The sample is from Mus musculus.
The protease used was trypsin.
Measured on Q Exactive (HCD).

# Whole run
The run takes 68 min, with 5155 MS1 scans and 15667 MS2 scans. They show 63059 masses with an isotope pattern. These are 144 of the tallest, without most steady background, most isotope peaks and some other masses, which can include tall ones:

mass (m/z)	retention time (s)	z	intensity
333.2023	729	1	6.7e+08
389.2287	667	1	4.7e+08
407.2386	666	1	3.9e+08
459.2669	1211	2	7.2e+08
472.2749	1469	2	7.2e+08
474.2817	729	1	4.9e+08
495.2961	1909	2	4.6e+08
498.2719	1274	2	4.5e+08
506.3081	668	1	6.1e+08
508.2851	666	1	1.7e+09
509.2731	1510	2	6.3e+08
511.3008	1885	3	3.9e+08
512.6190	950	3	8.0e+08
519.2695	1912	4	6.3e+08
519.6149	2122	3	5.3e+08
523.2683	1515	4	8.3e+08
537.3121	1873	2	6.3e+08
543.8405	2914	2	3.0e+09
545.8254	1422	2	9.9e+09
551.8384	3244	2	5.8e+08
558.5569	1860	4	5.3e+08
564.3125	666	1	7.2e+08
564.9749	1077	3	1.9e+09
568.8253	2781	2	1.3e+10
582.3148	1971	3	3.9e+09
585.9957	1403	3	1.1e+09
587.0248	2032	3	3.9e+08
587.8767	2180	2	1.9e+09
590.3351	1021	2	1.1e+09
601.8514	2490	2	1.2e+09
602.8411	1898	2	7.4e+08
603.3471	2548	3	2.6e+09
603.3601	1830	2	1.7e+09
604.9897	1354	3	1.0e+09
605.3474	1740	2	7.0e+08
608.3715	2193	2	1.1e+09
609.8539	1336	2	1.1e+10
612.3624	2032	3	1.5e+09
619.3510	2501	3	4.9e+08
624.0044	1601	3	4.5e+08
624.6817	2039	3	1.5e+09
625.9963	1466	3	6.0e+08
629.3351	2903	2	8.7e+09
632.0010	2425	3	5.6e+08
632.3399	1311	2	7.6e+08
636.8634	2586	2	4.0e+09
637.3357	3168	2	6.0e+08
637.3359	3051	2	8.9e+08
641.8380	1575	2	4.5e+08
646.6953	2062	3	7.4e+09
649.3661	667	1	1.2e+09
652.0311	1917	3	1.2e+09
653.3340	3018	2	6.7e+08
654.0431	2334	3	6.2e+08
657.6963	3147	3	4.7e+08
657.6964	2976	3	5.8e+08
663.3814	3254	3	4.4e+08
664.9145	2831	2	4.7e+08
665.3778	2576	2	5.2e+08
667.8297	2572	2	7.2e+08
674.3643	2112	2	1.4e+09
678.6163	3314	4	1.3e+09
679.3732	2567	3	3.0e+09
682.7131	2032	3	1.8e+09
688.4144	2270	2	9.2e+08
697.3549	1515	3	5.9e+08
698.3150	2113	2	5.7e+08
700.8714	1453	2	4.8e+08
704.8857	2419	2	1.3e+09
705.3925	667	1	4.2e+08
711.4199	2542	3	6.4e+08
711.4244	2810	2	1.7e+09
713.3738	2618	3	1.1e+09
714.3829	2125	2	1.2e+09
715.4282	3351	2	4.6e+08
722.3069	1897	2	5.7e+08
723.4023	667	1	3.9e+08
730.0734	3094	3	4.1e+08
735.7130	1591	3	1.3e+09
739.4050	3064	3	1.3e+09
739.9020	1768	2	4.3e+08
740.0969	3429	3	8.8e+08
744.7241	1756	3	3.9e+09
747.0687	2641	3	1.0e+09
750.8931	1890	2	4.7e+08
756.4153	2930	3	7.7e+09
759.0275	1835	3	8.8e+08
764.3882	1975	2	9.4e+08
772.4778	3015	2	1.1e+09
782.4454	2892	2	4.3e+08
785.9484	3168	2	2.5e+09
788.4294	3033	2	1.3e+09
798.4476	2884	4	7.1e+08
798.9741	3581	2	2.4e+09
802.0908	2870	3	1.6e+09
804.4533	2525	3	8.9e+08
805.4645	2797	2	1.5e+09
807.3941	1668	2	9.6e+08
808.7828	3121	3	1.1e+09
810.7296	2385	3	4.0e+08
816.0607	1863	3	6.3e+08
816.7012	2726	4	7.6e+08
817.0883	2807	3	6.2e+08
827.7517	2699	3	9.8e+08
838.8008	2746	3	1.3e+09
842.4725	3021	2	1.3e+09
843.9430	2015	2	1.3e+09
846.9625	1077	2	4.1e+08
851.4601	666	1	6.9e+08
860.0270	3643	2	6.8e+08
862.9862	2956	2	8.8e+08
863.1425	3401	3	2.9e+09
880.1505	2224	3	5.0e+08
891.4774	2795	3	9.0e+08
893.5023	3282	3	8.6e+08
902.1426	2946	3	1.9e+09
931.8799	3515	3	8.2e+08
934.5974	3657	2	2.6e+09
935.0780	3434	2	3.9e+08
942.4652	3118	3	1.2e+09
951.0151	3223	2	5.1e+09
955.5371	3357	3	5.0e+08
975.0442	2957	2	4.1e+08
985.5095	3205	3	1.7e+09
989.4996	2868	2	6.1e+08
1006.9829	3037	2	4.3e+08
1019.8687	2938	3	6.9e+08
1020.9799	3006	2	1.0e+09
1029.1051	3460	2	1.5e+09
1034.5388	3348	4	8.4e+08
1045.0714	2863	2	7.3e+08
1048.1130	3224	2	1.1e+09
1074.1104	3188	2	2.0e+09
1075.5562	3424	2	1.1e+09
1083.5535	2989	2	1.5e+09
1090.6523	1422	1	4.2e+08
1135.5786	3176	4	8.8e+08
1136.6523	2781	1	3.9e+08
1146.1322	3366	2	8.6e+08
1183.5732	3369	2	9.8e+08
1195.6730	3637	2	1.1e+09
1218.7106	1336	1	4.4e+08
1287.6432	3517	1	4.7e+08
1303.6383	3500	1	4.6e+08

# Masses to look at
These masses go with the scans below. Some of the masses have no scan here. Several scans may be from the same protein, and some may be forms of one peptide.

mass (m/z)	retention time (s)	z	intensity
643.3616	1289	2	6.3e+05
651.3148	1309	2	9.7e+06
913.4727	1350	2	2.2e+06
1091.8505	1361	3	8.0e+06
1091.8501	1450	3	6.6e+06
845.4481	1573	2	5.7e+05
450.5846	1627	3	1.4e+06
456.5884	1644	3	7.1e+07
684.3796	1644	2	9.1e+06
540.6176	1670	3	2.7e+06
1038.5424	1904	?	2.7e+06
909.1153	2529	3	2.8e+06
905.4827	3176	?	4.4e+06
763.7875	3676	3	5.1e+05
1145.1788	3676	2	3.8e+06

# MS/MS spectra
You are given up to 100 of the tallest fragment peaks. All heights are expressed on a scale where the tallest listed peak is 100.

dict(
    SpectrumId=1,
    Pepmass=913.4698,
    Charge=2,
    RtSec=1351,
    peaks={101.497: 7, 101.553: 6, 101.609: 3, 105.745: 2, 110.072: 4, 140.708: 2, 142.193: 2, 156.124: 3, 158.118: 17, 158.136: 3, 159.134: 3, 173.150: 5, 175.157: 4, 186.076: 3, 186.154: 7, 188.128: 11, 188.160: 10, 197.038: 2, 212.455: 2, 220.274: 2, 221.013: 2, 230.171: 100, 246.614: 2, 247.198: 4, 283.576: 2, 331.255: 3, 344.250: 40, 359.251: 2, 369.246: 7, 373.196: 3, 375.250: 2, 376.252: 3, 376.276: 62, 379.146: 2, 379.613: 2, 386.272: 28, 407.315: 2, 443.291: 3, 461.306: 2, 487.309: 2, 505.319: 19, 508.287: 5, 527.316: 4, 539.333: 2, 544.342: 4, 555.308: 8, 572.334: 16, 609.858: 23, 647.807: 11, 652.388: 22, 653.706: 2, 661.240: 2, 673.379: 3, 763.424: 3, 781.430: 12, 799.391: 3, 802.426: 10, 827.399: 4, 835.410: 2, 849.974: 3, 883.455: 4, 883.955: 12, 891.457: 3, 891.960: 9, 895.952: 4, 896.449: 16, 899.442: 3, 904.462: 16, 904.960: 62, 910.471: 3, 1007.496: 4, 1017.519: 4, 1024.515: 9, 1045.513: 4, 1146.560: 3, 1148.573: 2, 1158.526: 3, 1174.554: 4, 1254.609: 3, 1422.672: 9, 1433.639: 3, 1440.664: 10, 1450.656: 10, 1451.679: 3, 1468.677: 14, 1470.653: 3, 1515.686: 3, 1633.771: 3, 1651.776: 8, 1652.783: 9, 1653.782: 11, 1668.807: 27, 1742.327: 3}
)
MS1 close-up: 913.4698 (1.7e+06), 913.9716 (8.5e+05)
Candidate peptides:
#1 [+229.1629]-RGETENEEFEK[+229.1629] (prob. 0.99)
Peaks accounted for: 230.171 (tag ion), 359.251 (y1-17), 376.276 (y1), 386.272 (b1), 443.291 (b2), 487.309 (y2-18), 505.319 (y2), 544.342 (a3), 555.308 (b3-17), 572.334 (b3), 652.388 (y3), 673.379 (b4), 763.424 (y4-18), 781.430 (y4), 802.426 (b5), 899.442 (b6-17), 904.462 (prec-18^2), 904.960 (prec-17^2), 910.471 (y5), 1007.496 (y6-17), 1017.519 (a7), 1024.515 (y6), 1045.513 (b7), 1146.560 (a8), 1174.554 (b8), 1254.609 (y8), 1422.672 (y10-18), 1433.639 (b10-17), 1440.664 (y10), 1450.656 (b10)

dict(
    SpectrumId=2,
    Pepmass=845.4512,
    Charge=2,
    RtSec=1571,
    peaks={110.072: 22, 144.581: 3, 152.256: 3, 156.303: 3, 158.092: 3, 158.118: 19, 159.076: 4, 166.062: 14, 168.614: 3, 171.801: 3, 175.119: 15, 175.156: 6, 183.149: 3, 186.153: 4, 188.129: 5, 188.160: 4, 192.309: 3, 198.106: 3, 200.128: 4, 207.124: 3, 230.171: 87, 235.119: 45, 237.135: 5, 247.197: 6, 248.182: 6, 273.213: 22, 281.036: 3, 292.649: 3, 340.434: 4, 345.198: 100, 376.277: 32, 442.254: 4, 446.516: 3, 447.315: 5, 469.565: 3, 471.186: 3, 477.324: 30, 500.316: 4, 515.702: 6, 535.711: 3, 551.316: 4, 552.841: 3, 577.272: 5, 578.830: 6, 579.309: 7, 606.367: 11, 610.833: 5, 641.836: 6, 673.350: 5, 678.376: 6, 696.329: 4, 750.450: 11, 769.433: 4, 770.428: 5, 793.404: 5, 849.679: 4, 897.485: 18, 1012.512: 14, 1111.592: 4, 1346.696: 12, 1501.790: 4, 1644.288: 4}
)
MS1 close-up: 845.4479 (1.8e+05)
Candidate peptides:
#1 [+229.1629]-DPHVDQYETK[+229.1629] (prob. 0.99)
Peaks accounted for: 110.072 (immonium H), 207.124 (internal-PH-28), 230.171 (tag ion), 235.119 (internal-PH), 237.135 (internal-HV), 345.198 (b1), 376.277 (y1), 442.254 (b2), 477.324 (y2), 551.316 (a3), 577.272 (internal-PHVDQ), 579.309 (b3), 606.367 (y3), 673.350 (y9^2), 678.376 (b4), 769.433 (y4), 793.404 (b5), 897.485 (y5), 1012.512 (y6), 1111.592 (y7)

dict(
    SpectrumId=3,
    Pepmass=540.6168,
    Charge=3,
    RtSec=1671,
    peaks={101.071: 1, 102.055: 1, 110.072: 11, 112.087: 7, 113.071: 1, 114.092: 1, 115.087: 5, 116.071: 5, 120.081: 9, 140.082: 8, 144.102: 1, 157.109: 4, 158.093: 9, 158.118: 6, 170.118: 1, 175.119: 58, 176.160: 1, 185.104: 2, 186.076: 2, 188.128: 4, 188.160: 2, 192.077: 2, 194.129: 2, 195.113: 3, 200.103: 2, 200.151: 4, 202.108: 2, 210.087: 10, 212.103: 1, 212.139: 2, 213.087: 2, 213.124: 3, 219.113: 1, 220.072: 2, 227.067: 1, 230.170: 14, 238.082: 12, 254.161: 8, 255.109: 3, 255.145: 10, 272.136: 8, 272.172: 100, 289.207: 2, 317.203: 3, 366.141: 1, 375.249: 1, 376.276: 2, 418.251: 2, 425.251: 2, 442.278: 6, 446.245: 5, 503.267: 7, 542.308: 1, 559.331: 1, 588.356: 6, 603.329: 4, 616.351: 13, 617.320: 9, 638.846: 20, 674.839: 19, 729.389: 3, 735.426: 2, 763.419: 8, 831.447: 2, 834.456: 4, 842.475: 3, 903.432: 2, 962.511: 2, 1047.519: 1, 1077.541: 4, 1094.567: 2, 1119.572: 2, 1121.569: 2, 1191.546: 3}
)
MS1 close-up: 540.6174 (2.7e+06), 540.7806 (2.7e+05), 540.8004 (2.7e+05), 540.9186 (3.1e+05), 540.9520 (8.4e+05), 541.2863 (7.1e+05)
Candidate peptides:
#1 [+229.1629]-SEGLFAQDRDPR (prob. 0.99)
Peaks accounted for: 101.071 (immonium Q), 102.055 (immonium E), 112.087 (immonium R-17), 120.081 (immonium F), 157.109 (y1-18), 158.093 (y1-17), 175.119 (y1), 200.103 (internal-AQ), 213.087 (internal-DP), 219.113 (internal-FA), 230.170 (tag ion), 254.161 (y2-18), 255.145 (y2-17), 272.136 (internal-DR), 272.172 (y2), 289.207 (a1), 317.203 (b1), 418.251 (a2), 446.245 (b2), 503.267 (b3), 588.356 (a4), 616.351 (b4), 617.320 (b9^2), 674.839 (b10^2), 735.426 (a5), 763.419 (b5), 834.456 (b6), 962.511 (b7), 1077.541 (b8)

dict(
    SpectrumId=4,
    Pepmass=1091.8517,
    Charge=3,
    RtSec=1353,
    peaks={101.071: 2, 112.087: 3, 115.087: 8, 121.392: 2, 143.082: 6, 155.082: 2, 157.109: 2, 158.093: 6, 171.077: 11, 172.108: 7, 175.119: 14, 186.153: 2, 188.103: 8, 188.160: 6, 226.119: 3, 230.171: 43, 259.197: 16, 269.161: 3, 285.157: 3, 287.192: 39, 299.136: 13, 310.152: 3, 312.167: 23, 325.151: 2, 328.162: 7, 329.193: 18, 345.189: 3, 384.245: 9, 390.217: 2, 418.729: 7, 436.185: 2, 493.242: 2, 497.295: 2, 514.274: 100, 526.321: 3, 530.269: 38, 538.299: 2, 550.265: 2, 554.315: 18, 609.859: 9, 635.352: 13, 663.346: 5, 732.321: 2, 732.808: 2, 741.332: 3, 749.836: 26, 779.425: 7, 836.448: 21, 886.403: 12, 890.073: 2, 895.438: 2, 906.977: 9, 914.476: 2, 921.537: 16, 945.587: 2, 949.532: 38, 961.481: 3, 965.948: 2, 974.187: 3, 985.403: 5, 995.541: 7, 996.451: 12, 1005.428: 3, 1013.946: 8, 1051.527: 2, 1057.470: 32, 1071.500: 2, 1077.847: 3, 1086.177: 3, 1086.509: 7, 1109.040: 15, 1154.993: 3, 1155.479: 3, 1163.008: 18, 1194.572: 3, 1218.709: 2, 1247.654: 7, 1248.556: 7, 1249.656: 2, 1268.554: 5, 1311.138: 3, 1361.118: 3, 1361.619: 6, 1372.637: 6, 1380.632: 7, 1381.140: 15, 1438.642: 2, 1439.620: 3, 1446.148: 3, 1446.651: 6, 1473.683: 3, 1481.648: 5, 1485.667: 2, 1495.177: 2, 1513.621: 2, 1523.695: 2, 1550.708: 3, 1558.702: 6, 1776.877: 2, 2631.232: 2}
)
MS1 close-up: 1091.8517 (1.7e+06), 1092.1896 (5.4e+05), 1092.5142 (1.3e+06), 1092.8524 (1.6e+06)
Candidate peptides:
#1 [+229.1629]-GPP[+15.9949]GPQGLP[+15.9949]GQP[+15.9949]GTAGEP[+15.9949]GRDGNPGSDGQP[+15.9949]GR (prob. 0.50)
#2 [+229.1629]-GPP[+15.9949]GPQGLP[+15.9949]GQP[+15.9949]GTAGEP[+15.9949]GRDGNP[+15.9949]GSDGQPGR (prob. 0.25)
Peaks accounted for, assuming the first: 101.071 (immonium Q), 112.087 (immonium R-17), 143.082 (internal-P[+15.9949]G-28), 155.082 (internal-GP), 157.109 (y1-18), 158.093 (y1-17), 171.077 (internal-P[+15.9949]G), 175.119 (y1), 226.119 (internal-PQ), 230.171 (tag ion), 259.197 (a1), 287.192 (b1), 299.136 (internal-P[+15.9949]GQ), 328.162 (y3-17), 345.189 (y3), 384.245 (b2), 493.242 (internal-PP[+15.9949]GPQ), 497.295 (b3), 526.321 (a4), 530.269 (y5), 550.265 (internal-PP[+15.9949]GPQG), 554.315 (b4), 732.321 (y7), 749.836 (y15^2), 779.425 (b6), 836.448 (b7), 886.403 (y9), 921.537 (a8), 949.532 (b8), 996.451 (y31^3), 1005.428 (y21-17^2), 1013.946 (y21^2), 1051.527 (b20^2), 1057.470 (y11), 1086.177 (prec-17^3), 1086.509 (prec-17^3+i), 1109.040 (b21^2), 1163.008 (y24^2), 1194.572 (b23^2), 1247.654 (b11), 1372.637 (b27^2), 1481.648 (y15-17), 1485.667 (y31-17^2)

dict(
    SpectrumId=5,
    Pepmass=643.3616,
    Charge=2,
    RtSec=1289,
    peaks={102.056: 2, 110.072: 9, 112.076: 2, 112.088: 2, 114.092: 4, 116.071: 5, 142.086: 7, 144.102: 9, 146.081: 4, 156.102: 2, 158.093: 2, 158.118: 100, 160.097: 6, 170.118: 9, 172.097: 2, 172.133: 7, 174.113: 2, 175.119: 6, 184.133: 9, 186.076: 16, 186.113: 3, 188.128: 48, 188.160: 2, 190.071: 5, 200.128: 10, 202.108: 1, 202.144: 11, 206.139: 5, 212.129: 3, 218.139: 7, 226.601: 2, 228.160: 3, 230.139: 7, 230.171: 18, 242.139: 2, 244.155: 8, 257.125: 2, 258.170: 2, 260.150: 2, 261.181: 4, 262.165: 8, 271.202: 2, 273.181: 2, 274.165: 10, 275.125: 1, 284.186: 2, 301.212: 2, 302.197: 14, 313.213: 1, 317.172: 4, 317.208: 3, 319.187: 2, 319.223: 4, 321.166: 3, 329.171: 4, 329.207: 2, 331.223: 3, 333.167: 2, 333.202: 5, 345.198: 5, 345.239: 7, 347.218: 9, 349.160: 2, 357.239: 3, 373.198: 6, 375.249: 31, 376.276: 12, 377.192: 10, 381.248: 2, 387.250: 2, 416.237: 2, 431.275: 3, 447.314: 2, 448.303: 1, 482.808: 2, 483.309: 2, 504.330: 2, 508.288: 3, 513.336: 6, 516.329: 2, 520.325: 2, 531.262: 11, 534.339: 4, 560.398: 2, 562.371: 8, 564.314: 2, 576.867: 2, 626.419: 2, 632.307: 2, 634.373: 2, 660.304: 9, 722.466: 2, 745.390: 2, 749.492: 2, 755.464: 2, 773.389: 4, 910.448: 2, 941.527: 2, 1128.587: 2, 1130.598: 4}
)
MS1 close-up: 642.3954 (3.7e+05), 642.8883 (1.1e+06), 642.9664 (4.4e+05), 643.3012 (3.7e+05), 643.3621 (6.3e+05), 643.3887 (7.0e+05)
Candidate peptides:
#1 [+229.1629]-DADELHK[+229.1629] (prob. 0.75)
#2 [+229.1629]-DADEIHK[+229.1629] (prob. 0.15)
Peaks accounted for, assuming the first: 102.056 (immonium E), 110.072 (immonium H), 230.171 (tag ion), 345.198 (b1), 376.276 (y1), 416.237 (b2), 513.336 (y2), 531.262 (b3), 626.419 (y3), 632.307 (a4), 660.304 (b4), 745.390 (a5), 755.464 (y4), 773.389 (b5), 910.448 (b6), 941.527 (y6)

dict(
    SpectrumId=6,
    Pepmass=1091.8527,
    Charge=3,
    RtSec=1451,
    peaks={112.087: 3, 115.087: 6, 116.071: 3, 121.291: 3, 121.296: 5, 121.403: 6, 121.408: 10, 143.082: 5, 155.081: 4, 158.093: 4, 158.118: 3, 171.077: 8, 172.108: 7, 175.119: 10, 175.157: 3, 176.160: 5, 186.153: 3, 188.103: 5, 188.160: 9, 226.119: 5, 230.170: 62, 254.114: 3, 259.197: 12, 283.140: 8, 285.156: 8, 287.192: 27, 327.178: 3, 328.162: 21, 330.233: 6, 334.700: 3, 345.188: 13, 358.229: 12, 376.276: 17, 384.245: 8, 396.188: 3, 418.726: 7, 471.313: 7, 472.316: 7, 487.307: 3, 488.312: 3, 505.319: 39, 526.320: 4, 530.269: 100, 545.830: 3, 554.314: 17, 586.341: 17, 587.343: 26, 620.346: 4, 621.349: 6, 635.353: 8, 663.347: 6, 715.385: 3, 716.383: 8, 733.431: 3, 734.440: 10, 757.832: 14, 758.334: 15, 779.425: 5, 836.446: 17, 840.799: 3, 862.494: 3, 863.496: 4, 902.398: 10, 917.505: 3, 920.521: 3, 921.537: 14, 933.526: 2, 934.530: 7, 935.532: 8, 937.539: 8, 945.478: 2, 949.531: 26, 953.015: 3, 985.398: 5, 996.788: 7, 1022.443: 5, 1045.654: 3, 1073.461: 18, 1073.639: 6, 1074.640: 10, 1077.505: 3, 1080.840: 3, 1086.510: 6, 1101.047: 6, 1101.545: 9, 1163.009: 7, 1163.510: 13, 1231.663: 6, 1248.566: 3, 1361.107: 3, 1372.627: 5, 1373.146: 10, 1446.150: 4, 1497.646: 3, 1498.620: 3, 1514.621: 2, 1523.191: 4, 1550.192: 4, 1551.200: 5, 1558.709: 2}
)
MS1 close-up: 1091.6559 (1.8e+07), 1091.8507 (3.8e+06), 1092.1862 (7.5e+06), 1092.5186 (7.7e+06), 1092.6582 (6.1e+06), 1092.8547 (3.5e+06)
Candidate peptides:
#1 [+229.1629]-GPP[+15.9949]GPQGLPGQP[+15.9949]GTAGEP[+15.9949]GRDGNP[+15.9949]GSDGQP[+15.9949]GR (prob. 0.35)
Peaks accounted for: 112.087 (immonium R-17), 158.093 (y1-17), 175.119 (y1), 230.170 (tag ion), 259.197 (a1), 283.140 (internal-GPQ), 287.192 (b1), 327.178 (y3-18), 328.162 (y3-17), 345.188 (y3), 384.245 (b2), 396.188 (internal-P[+15.9949]GPQ), 526.320 (a4), 530.269 (y5), 554.314 (b4), 757.832 (y15^2), 758.334 (y15^2+i), 779.425 (b6), 836.446 (b7), 902.398 (y9), 921.537 (a8), 949.531 (b8), 1073.461 (y11), 1101.047 (b21^2), 1101.545 (b21^2+i), 1163.009 (y24^2), 1163.510 (y24^2+i), 1231.663 (b11)

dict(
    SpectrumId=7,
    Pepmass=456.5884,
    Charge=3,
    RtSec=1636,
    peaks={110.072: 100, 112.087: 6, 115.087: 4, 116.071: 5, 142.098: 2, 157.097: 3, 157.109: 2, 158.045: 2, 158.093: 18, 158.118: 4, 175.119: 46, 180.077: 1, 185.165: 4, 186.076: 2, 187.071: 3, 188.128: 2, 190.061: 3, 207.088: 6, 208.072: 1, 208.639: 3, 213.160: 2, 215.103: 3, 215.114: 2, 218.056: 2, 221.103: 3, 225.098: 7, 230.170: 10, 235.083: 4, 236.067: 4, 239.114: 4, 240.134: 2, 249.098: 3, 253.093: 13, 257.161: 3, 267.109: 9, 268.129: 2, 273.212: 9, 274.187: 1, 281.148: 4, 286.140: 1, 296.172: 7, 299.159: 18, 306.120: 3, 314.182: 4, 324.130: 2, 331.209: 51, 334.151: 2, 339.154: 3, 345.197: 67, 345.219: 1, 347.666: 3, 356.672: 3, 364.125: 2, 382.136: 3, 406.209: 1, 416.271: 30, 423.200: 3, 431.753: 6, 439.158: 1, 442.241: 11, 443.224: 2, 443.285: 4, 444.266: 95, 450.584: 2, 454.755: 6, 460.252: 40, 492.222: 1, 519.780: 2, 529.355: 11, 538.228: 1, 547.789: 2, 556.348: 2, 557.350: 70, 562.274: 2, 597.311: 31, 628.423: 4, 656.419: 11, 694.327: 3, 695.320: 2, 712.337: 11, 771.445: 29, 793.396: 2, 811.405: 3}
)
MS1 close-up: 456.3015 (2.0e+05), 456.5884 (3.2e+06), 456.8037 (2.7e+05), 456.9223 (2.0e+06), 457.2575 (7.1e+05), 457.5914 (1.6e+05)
Candidate peptides:
#1 [+229.1629]-DVLVDHEGVR (prob. 0.99)
Peaks accounted for: 110.072 (immonium H), 112.087 (immonium R-17), 157.097 (internal-GV), 157.109 (y1-18), 158.093 (y1-17), 175.119 (y1), 185.165 (internal-VL-28), 187.071 (internal-EG), 213.160 (internal-VL), 215.103 (internal-VD), 225.098 (internal-DH-28), 230.170 (tag ion), 239.114 (internal-HE-28), 249.098 (internal-HE-18), 253.093 (internal-DH), 257.161 (y2-17), 267.109 (internal-HE), 268.129 (internal-EGV-18), 274.187 (y2), 286.140 (internal-EGV), 299.159 (y5^2), 306.120 (internal-HEG-18), 314.182 (y3-17), 324.130 (internal-HEG), 331.209 (y3), 345.197 (b1), 347.666 (y6-18^2), 356.672 (y6^2), 364.125 (internal-DHE-18), 382.136 (internal-DHE), 406.209 (y7^2), 416.271 (a2), 423.200 (internal-HEGV), 439.158 (internal-DHEG), 442.241 (y4-18), 443.224 (y4-17), 444.266 (b2), 450.584 (prec-18^3), 454.755 (b6^2), 460.252 (y4), 529.355 (a3), 547.789 (b8^2), 557.350 (b3), 597.311 (y5), 628.423 (a4), 656.419 (b4), 694.327 (y6-18), 712.337 (y6), 771.445 (b5), 793.396 (y7-18), 811.405 (y7)

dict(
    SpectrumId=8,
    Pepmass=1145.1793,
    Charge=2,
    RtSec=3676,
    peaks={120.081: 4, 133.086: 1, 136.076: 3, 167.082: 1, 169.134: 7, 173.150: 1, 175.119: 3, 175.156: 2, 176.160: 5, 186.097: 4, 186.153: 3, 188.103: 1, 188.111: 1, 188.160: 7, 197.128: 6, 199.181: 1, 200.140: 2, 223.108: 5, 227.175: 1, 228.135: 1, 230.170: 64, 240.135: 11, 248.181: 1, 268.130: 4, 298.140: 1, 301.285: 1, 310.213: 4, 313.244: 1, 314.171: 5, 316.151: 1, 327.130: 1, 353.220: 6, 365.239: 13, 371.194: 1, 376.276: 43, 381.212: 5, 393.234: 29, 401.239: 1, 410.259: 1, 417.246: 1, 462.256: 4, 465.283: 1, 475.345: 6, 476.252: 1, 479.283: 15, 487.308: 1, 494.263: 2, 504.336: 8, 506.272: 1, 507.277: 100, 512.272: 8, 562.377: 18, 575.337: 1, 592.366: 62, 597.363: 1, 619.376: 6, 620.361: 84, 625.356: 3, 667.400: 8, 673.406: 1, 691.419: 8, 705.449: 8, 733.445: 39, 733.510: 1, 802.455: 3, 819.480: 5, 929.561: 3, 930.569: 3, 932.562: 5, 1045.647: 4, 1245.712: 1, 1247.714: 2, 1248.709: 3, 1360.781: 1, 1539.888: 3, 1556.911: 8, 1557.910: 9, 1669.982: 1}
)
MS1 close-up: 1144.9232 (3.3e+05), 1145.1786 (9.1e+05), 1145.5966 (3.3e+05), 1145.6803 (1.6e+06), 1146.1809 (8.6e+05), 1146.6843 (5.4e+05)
Candidate peptides:
#1 [+229.1629]-YNIIPVLSDILQESVK[+229.1629] (prob. 0.99)
Peaks accounted for: 136.076 (immonium Y), 169.134 (internal-PV-28), 197.128 (internal-PV), 199.181 (internal-II-28), 200.140 (internal-NI-28), 227.175 (internal-II), 228.135 (internal-NI), 230.170 (tag ion), 298.140 (internal-LSD-18), 310.213 (internal-IPV), 316.151 (internal-LSD), 365.239 (a1), 371.194 (internal-LQE), 376.276 (y1), 393.234 (b1), 475.345 (y2), 479.283 (a2), 507.277 (b2), 512.272 (internal-PVLSD), 562.377 (y3), 592.366 (a3), 620.361 (b3), 625.356 (internal-PVLSDI), 673.406 (y4-18), 691.419 (y4), 705.449 (a4), 733.445 (b4), 802.455 (y5-17), 819.480 (y5), 929.561 (b6), 930.569 (b6+i), 932.562 (y6), 1045.647 (y7), 1247.714 (y9), 1360.781 (y10), 1539.888 (y12-17), 1556.911 (y12), 1557.910 (y12+i), 1669.982 (y13)

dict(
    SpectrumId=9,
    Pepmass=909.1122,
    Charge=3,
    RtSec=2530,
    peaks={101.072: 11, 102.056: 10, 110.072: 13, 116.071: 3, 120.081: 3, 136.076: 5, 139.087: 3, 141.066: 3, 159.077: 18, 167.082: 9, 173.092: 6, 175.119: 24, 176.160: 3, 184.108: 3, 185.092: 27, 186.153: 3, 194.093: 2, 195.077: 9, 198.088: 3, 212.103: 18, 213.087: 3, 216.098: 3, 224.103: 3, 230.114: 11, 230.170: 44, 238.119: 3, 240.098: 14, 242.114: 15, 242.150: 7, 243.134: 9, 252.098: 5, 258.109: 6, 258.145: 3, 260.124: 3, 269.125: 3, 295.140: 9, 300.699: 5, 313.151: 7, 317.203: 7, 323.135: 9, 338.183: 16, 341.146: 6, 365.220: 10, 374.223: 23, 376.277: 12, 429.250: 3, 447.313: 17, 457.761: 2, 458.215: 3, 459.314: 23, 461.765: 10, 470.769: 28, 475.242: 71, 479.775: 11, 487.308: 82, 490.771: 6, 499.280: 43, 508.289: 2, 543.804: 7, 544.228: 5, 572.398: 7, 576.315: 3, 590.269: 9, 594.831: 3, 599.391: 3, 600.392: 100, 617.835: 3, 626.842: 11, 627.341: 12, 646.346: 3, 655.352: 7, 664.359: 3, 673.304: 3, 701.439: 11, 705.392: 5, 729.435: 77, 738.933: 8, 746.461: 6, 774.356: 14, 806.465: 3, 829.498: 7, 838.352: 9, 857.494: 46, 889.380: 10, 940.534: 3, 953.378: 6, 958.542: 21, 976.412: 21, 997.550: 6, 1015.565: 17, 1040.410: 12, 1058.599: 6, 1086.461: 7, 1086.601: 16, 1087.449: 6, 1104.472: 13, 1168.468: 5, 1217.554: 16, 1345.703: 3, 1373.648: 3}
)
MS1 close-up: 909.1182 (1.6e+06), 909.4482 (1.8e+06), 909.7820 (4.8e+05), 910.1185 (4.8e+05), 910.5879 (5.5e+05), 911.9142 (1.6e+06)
Candidate peptides:
#1 [+229.1629]-SGILEQTGATTGVLQSDTM[+15.9949]DHYR (prob. 0.99)
Peaks accounted for: 101.072 (immonium Q), 102.056 (immonium E), 110.072 (immonium H), 136.076 (immonium Y), 141.066 (internal-TG-18), 159.077 (internal-TG), 173.092 (internal-AT), 175.119 (y1), 198.088 (internal-QS-18), 212.103 (internal-QT-18), 216.098 (internal-QS), 230.114 (internal-QT), 230.170 (tag ion), 240.098 (internal-EQ-18), 242.114 (internal-TTG-18), 242.150 (internal-LQ), 243.134 (internal-LE), 258.109 (internal-EQ), 258.145 (internal-TGV), 260.124 (internal-TTG), 317.203 (b1), 338.183 (y2), 374.223 (b2), 458.215 (y3-17), 459.314 (a3), 475.242 (y3), 487.308 (b3), 572.398 (a4), 590.269 (y4), 600.392 (b4), 673.304 (y5-64), 701.439 (a5), 729.435 (b5), 774.356 (y6-64), 829.498 (a6), 838.352 (y6), 857.494 (b6), 889.380 (y7-64), 940.534 (b7-18), 953.378 (y7), 958.542 (b7), 976.412 (y8-64), 997.550 (b8-18), 1015.565 (b8), 1040.410 (y8), 1058.599 (a9), 1086.601 (b9), 1104.472 (y9-64), 1168.468 (y9), 1217.554 (y10-64), 1373.648 (y12-64)

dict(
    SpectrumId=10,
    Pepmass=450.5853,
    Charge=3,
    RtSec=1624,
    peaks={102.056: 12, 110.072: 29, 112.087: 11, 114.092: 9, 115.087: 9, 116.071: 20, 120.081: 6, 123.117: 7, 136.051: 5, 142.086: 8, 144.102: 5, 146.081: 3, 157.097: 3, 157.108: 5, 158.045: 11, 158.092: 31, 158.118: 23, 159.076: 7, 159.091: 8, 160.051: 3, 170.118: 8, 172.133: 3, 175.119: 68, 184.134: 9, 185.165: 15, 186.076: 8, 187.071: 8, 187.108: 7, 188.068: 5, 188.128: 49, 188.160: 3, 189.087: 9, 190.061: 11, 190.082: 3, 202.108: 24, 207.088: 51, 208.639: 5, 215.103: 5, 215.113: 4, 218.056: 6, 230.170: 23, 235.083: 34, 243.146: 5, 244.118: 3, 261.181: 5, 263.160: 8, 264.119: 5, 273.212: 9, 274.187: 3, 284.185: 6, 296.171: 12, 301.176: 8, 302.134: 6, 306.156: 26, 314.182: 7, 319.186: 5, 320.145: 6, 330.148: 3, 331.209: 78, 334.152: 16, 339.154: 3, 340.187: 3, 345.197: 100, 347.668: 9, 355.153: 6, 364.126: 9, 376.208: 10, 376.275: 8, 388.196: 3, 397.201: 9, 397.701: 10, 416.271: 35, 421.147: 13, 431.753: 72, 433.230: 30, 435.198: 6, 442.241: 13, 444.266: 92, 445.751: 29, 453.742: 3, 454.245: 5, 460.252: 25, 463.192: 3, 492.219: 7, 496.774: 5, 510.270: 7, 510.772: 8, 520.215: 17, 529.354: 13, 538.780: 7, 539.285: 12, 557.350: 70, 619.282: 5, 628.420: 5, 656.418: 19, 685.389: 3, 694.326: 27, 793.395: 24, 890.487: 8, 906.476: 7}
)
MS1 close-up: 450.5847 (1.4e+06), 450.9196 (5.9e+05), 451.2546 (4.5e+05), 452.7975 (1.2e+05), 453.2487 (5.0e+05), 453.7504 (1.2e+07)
Against scan 7, the neutral mass is about 18.01 Da lighter. The peaks in common include scan 7's b1, b2, b3, b4, y1, y2, y3 and y4. Shifted by that mass, divided by the ion's charge: that scan's b6^2 to 445.751, b8^2 to 538.780, y6 to 694.326, y6^2 to 347.668, y7 to 793.395.
Candidate peptides:
#1 [+229.1629]-DVLVD[-18.0106]HEGVR (prob. 0.90)
Peaks accounted for: 102.056 (immonium E), 110.072 (immonium H), 112.087 (immonium R-17), 157.097 (internal-GV), 157.108 (y1-18), 158.092 (y1-17), 159.076 (internal-EG-28), 175.119 (y1), 187.071 (internal-EG), 207.088 (internal-D[-18.0106]H-28), 230.170 (tag ion), 235.083 (internal-D[-18.0106]H), 274.187 (y2), 314.182 (y3-17), 331.209 (y3), 334.152 (internal-VD[-18.0106]H), 339.154 (y6-17^2), 345.197 (b1), 347.668 (y6^2), 364.126 (internal-D[-18.0106]HE), 388.196 (y7-18^2), 397.201 (y7^2), 416.271 (a2), 421.147 (internal-D[-18.0106]HEG), 442.241 (y4-18), 444.266 (b2), 445.751 (b6^2), 453.742 (y8^2), 460.252 (y4), 463.192 (internal-VD[-18.0106]HE), 510.270 (b7^2), 510.772 (b7^2+i), 529.354 (a3), 538.780 (b8^2), 557.350 (b3), 628.420 (a4), 656.418 (b4), 694.326 (y6), 793.395 (y7), 890.487 (b6), 906.476 (y8)

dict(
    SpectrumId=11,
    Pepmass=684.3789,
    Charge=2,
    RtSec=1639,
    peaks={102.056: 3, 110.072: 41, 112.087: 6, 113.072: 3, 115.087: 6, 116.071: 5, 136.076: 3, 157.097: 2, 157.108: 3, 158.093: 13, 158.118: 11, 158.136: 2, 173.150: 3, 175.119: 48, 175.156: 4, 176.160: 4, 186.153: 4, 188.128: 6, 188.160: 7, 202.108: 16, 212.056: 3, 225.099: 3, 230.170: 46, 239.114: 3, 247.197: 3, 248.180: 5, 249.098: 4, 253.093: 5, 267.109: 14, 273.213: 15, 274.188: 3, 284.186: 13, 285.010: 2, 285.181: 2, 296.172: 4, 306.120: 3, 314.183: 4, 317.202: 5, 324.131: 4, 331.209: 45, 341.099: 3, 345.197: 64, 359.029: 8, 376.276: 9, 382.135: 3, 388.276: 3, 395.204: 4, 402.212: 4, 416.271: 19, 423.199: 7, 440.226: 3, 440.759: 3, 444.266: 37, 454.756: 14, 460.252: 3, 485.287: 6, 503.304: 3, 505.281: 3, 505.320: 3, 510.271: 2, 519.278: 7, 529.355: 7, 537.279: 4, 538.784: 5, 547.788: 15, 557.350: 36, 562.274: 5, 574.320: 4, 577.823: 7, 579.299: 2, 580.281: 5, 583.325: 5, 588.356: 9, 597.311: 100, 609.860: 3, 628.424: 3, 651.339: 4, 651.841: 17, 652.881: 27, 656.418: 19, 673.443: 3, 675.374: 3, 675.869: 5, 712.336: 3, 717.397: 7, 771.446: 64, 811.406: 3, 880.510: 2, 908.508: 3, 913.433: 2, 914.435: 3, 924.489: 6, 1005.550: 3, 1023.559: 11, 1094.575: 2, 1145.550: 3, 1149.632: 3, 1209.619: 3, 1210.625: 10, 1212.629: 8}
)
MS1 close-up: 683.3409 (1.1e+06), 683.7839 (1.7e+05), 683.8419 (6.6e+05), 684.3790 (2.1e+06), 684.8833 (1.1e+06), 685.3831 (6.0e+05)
Same neutral mass as scan 7, in a different charge state and at about the same time. Shared peaks include scan 7's b8^2, y1, y2, y3, y4, y5, y6 and y7.
Candidate peptides:
#1 [+229.1629]-DVLVDHEGVR (prob. 0.99)
Peaks accounted for: 102.056 (immonium E), 110.072 (immonium H), 112.087 (immonium R-17), 157.097 (internal-GV), 157.108 (y1-18), 158.093 (y1-17), 175.119 (y1), 225.099 (internal-DH-28), 230.170 (tag ion), 239.114 (internal-HE-28), 249.098 (internal-HE-18), 253.093 (internal-DH), 267.109 (internal-HE), 274.188 (y2), 306.120 (internal-HEG-18), 314.183 (y3-17), 317.202 (a1), 324.131 (internal-HEG), 331.209 (y3), 345.197 (b1), 382.135 (internal-DHE), 416.271 (a2), 423.199 (internal-HEGV), 444.266 (b2), 454.756 (b6^2), 460.252 (y4), 510.271 (b7-18^2), 519.278 (b7^2), 529.355 (a3), 538.784 (b8-18^2), 547.788 (b8^2), 557.350 (b3), 579.299 (y5-18), 580.281 (y5-17), 597.311 (y5), 628.424 (a4), 656.418 (b4), 675.374 (prec-18^2), 675.869 (prec-17^2), 712.336 (y6), 771.446 (b5), 811.406 (y7), 880.510 (a6), 908.508 (b6), 924.489 (y8), 1005.550 (y9-18), 1023.559 (y9), 1094.575 (b8)

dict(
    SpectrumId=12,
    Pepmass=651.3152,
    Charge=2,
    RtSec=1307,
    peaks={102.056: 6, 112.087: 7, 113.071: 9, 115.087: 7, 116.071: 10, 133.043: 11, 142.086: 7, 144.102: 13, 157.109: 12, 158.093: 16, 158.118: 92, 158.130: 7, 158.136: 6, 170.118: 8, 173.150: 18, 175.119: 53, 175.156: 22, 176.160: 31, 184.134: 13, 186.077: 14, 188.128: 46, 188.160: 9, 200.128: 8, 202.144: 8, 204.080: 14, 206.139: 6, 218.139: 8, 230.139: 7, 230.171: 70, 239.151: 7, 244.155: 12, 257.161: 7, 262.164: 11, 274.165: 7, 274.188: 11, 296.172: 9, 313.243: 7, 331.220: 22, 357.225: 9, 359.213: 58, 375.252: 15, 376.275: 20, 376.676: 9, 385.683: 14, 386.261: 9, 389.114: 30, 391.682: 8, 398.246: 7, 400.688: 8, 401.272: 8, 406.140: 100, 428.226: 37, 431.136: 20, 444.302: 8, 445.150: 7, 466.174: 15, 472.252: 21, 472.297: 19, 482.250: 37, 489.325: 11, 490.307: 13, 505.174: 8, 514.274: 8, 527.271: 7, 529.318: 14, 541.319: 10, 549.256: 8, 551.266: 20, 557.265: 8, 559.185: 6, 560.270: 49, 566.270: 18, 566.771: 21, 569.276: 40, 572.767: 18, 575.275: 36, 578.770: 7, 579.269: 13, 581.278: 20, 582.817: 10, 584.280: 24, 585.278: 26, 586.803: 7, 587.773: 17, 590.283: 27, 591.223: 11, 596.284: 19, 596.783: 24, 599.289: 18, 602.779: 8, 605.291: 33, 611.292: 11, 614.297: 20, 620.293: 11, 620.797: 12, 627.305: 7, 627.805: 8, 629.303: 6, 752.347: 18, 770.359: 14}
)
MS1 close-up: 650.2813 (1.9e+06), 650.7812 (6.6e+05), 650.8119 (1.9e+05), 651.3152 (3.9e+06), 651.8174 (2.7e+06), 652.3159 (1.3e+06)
Candidate peptides: not identified

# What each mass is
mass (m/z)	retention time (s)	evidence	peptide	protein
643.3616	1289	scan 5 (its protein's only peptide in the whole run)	[+229.1629]-DADELHK[+229.1629] (I or L uncertain)	Nup50 (or a close relative) (rests on one peptide)
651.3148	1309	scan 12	unassigned	-
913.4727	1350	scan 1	[+229.1629]-RGETENEEFEK[+229.1629]	Cald1
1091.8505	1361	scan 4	[+229.1629]-GPP[+15.9949]GPQGLP[+15.9949]GQP[+15.9949]GTAGEP[+15.9949]GRDGNPGSDGQP[+15.9949]GR (only a guess)	Col3a1, if the peptide is right
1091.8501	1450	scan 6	[+229.1629]-GPP[+15.9949]GPQGLPGQP[+15.9949]GTAGEP[+15.9949]GRDGNP[+15.9949]GSDGQP[+15.9949]GR (only a guess)	Col3a1, if the peptide is right
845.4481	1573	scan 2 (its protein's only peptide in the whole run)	[+229.1629]-DPHVDQYETK[+229.1629]	Ehbp1l1 (rests on one peptide)
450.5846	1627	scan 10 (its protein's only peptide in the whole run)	[+229.1629]-DVLVD[-18.0106]HEGVR	QNG1 (rests on one peptide)
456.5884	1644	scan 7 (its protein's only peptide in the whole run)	[+229.1629]-DVLVDHEGVR	QNG1 (rests on one peptide)
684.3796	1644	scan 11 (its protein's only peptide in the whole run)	[+229.1629]-DVLVDHEGVR	QNG1 (rests on one peptide)
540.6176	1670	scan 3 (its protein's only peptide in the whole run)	[+229.1629]-SEGLFAQDRDPR	Arnt (rests on one peptide)
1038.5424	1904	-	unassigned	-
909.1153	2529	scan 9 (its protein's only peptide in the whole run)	[+229.1629]-SGILEQTGATTGVLQSDTM[+15.9949]DHYR	Fibp (rests on one peptide)
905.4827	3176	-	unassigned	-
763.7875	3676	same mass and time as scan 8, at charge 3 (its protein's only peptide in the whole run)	[+229.1629]-YNIIPVLSDILQESVK[+229.1629]	Atp6v1h (rests on one peptide)
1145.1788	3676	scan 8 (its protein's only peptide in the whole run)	[+229.1629]-YNIIPVLSDILQESVK[+229.1629]	Atp6v1h (rests on one peptide)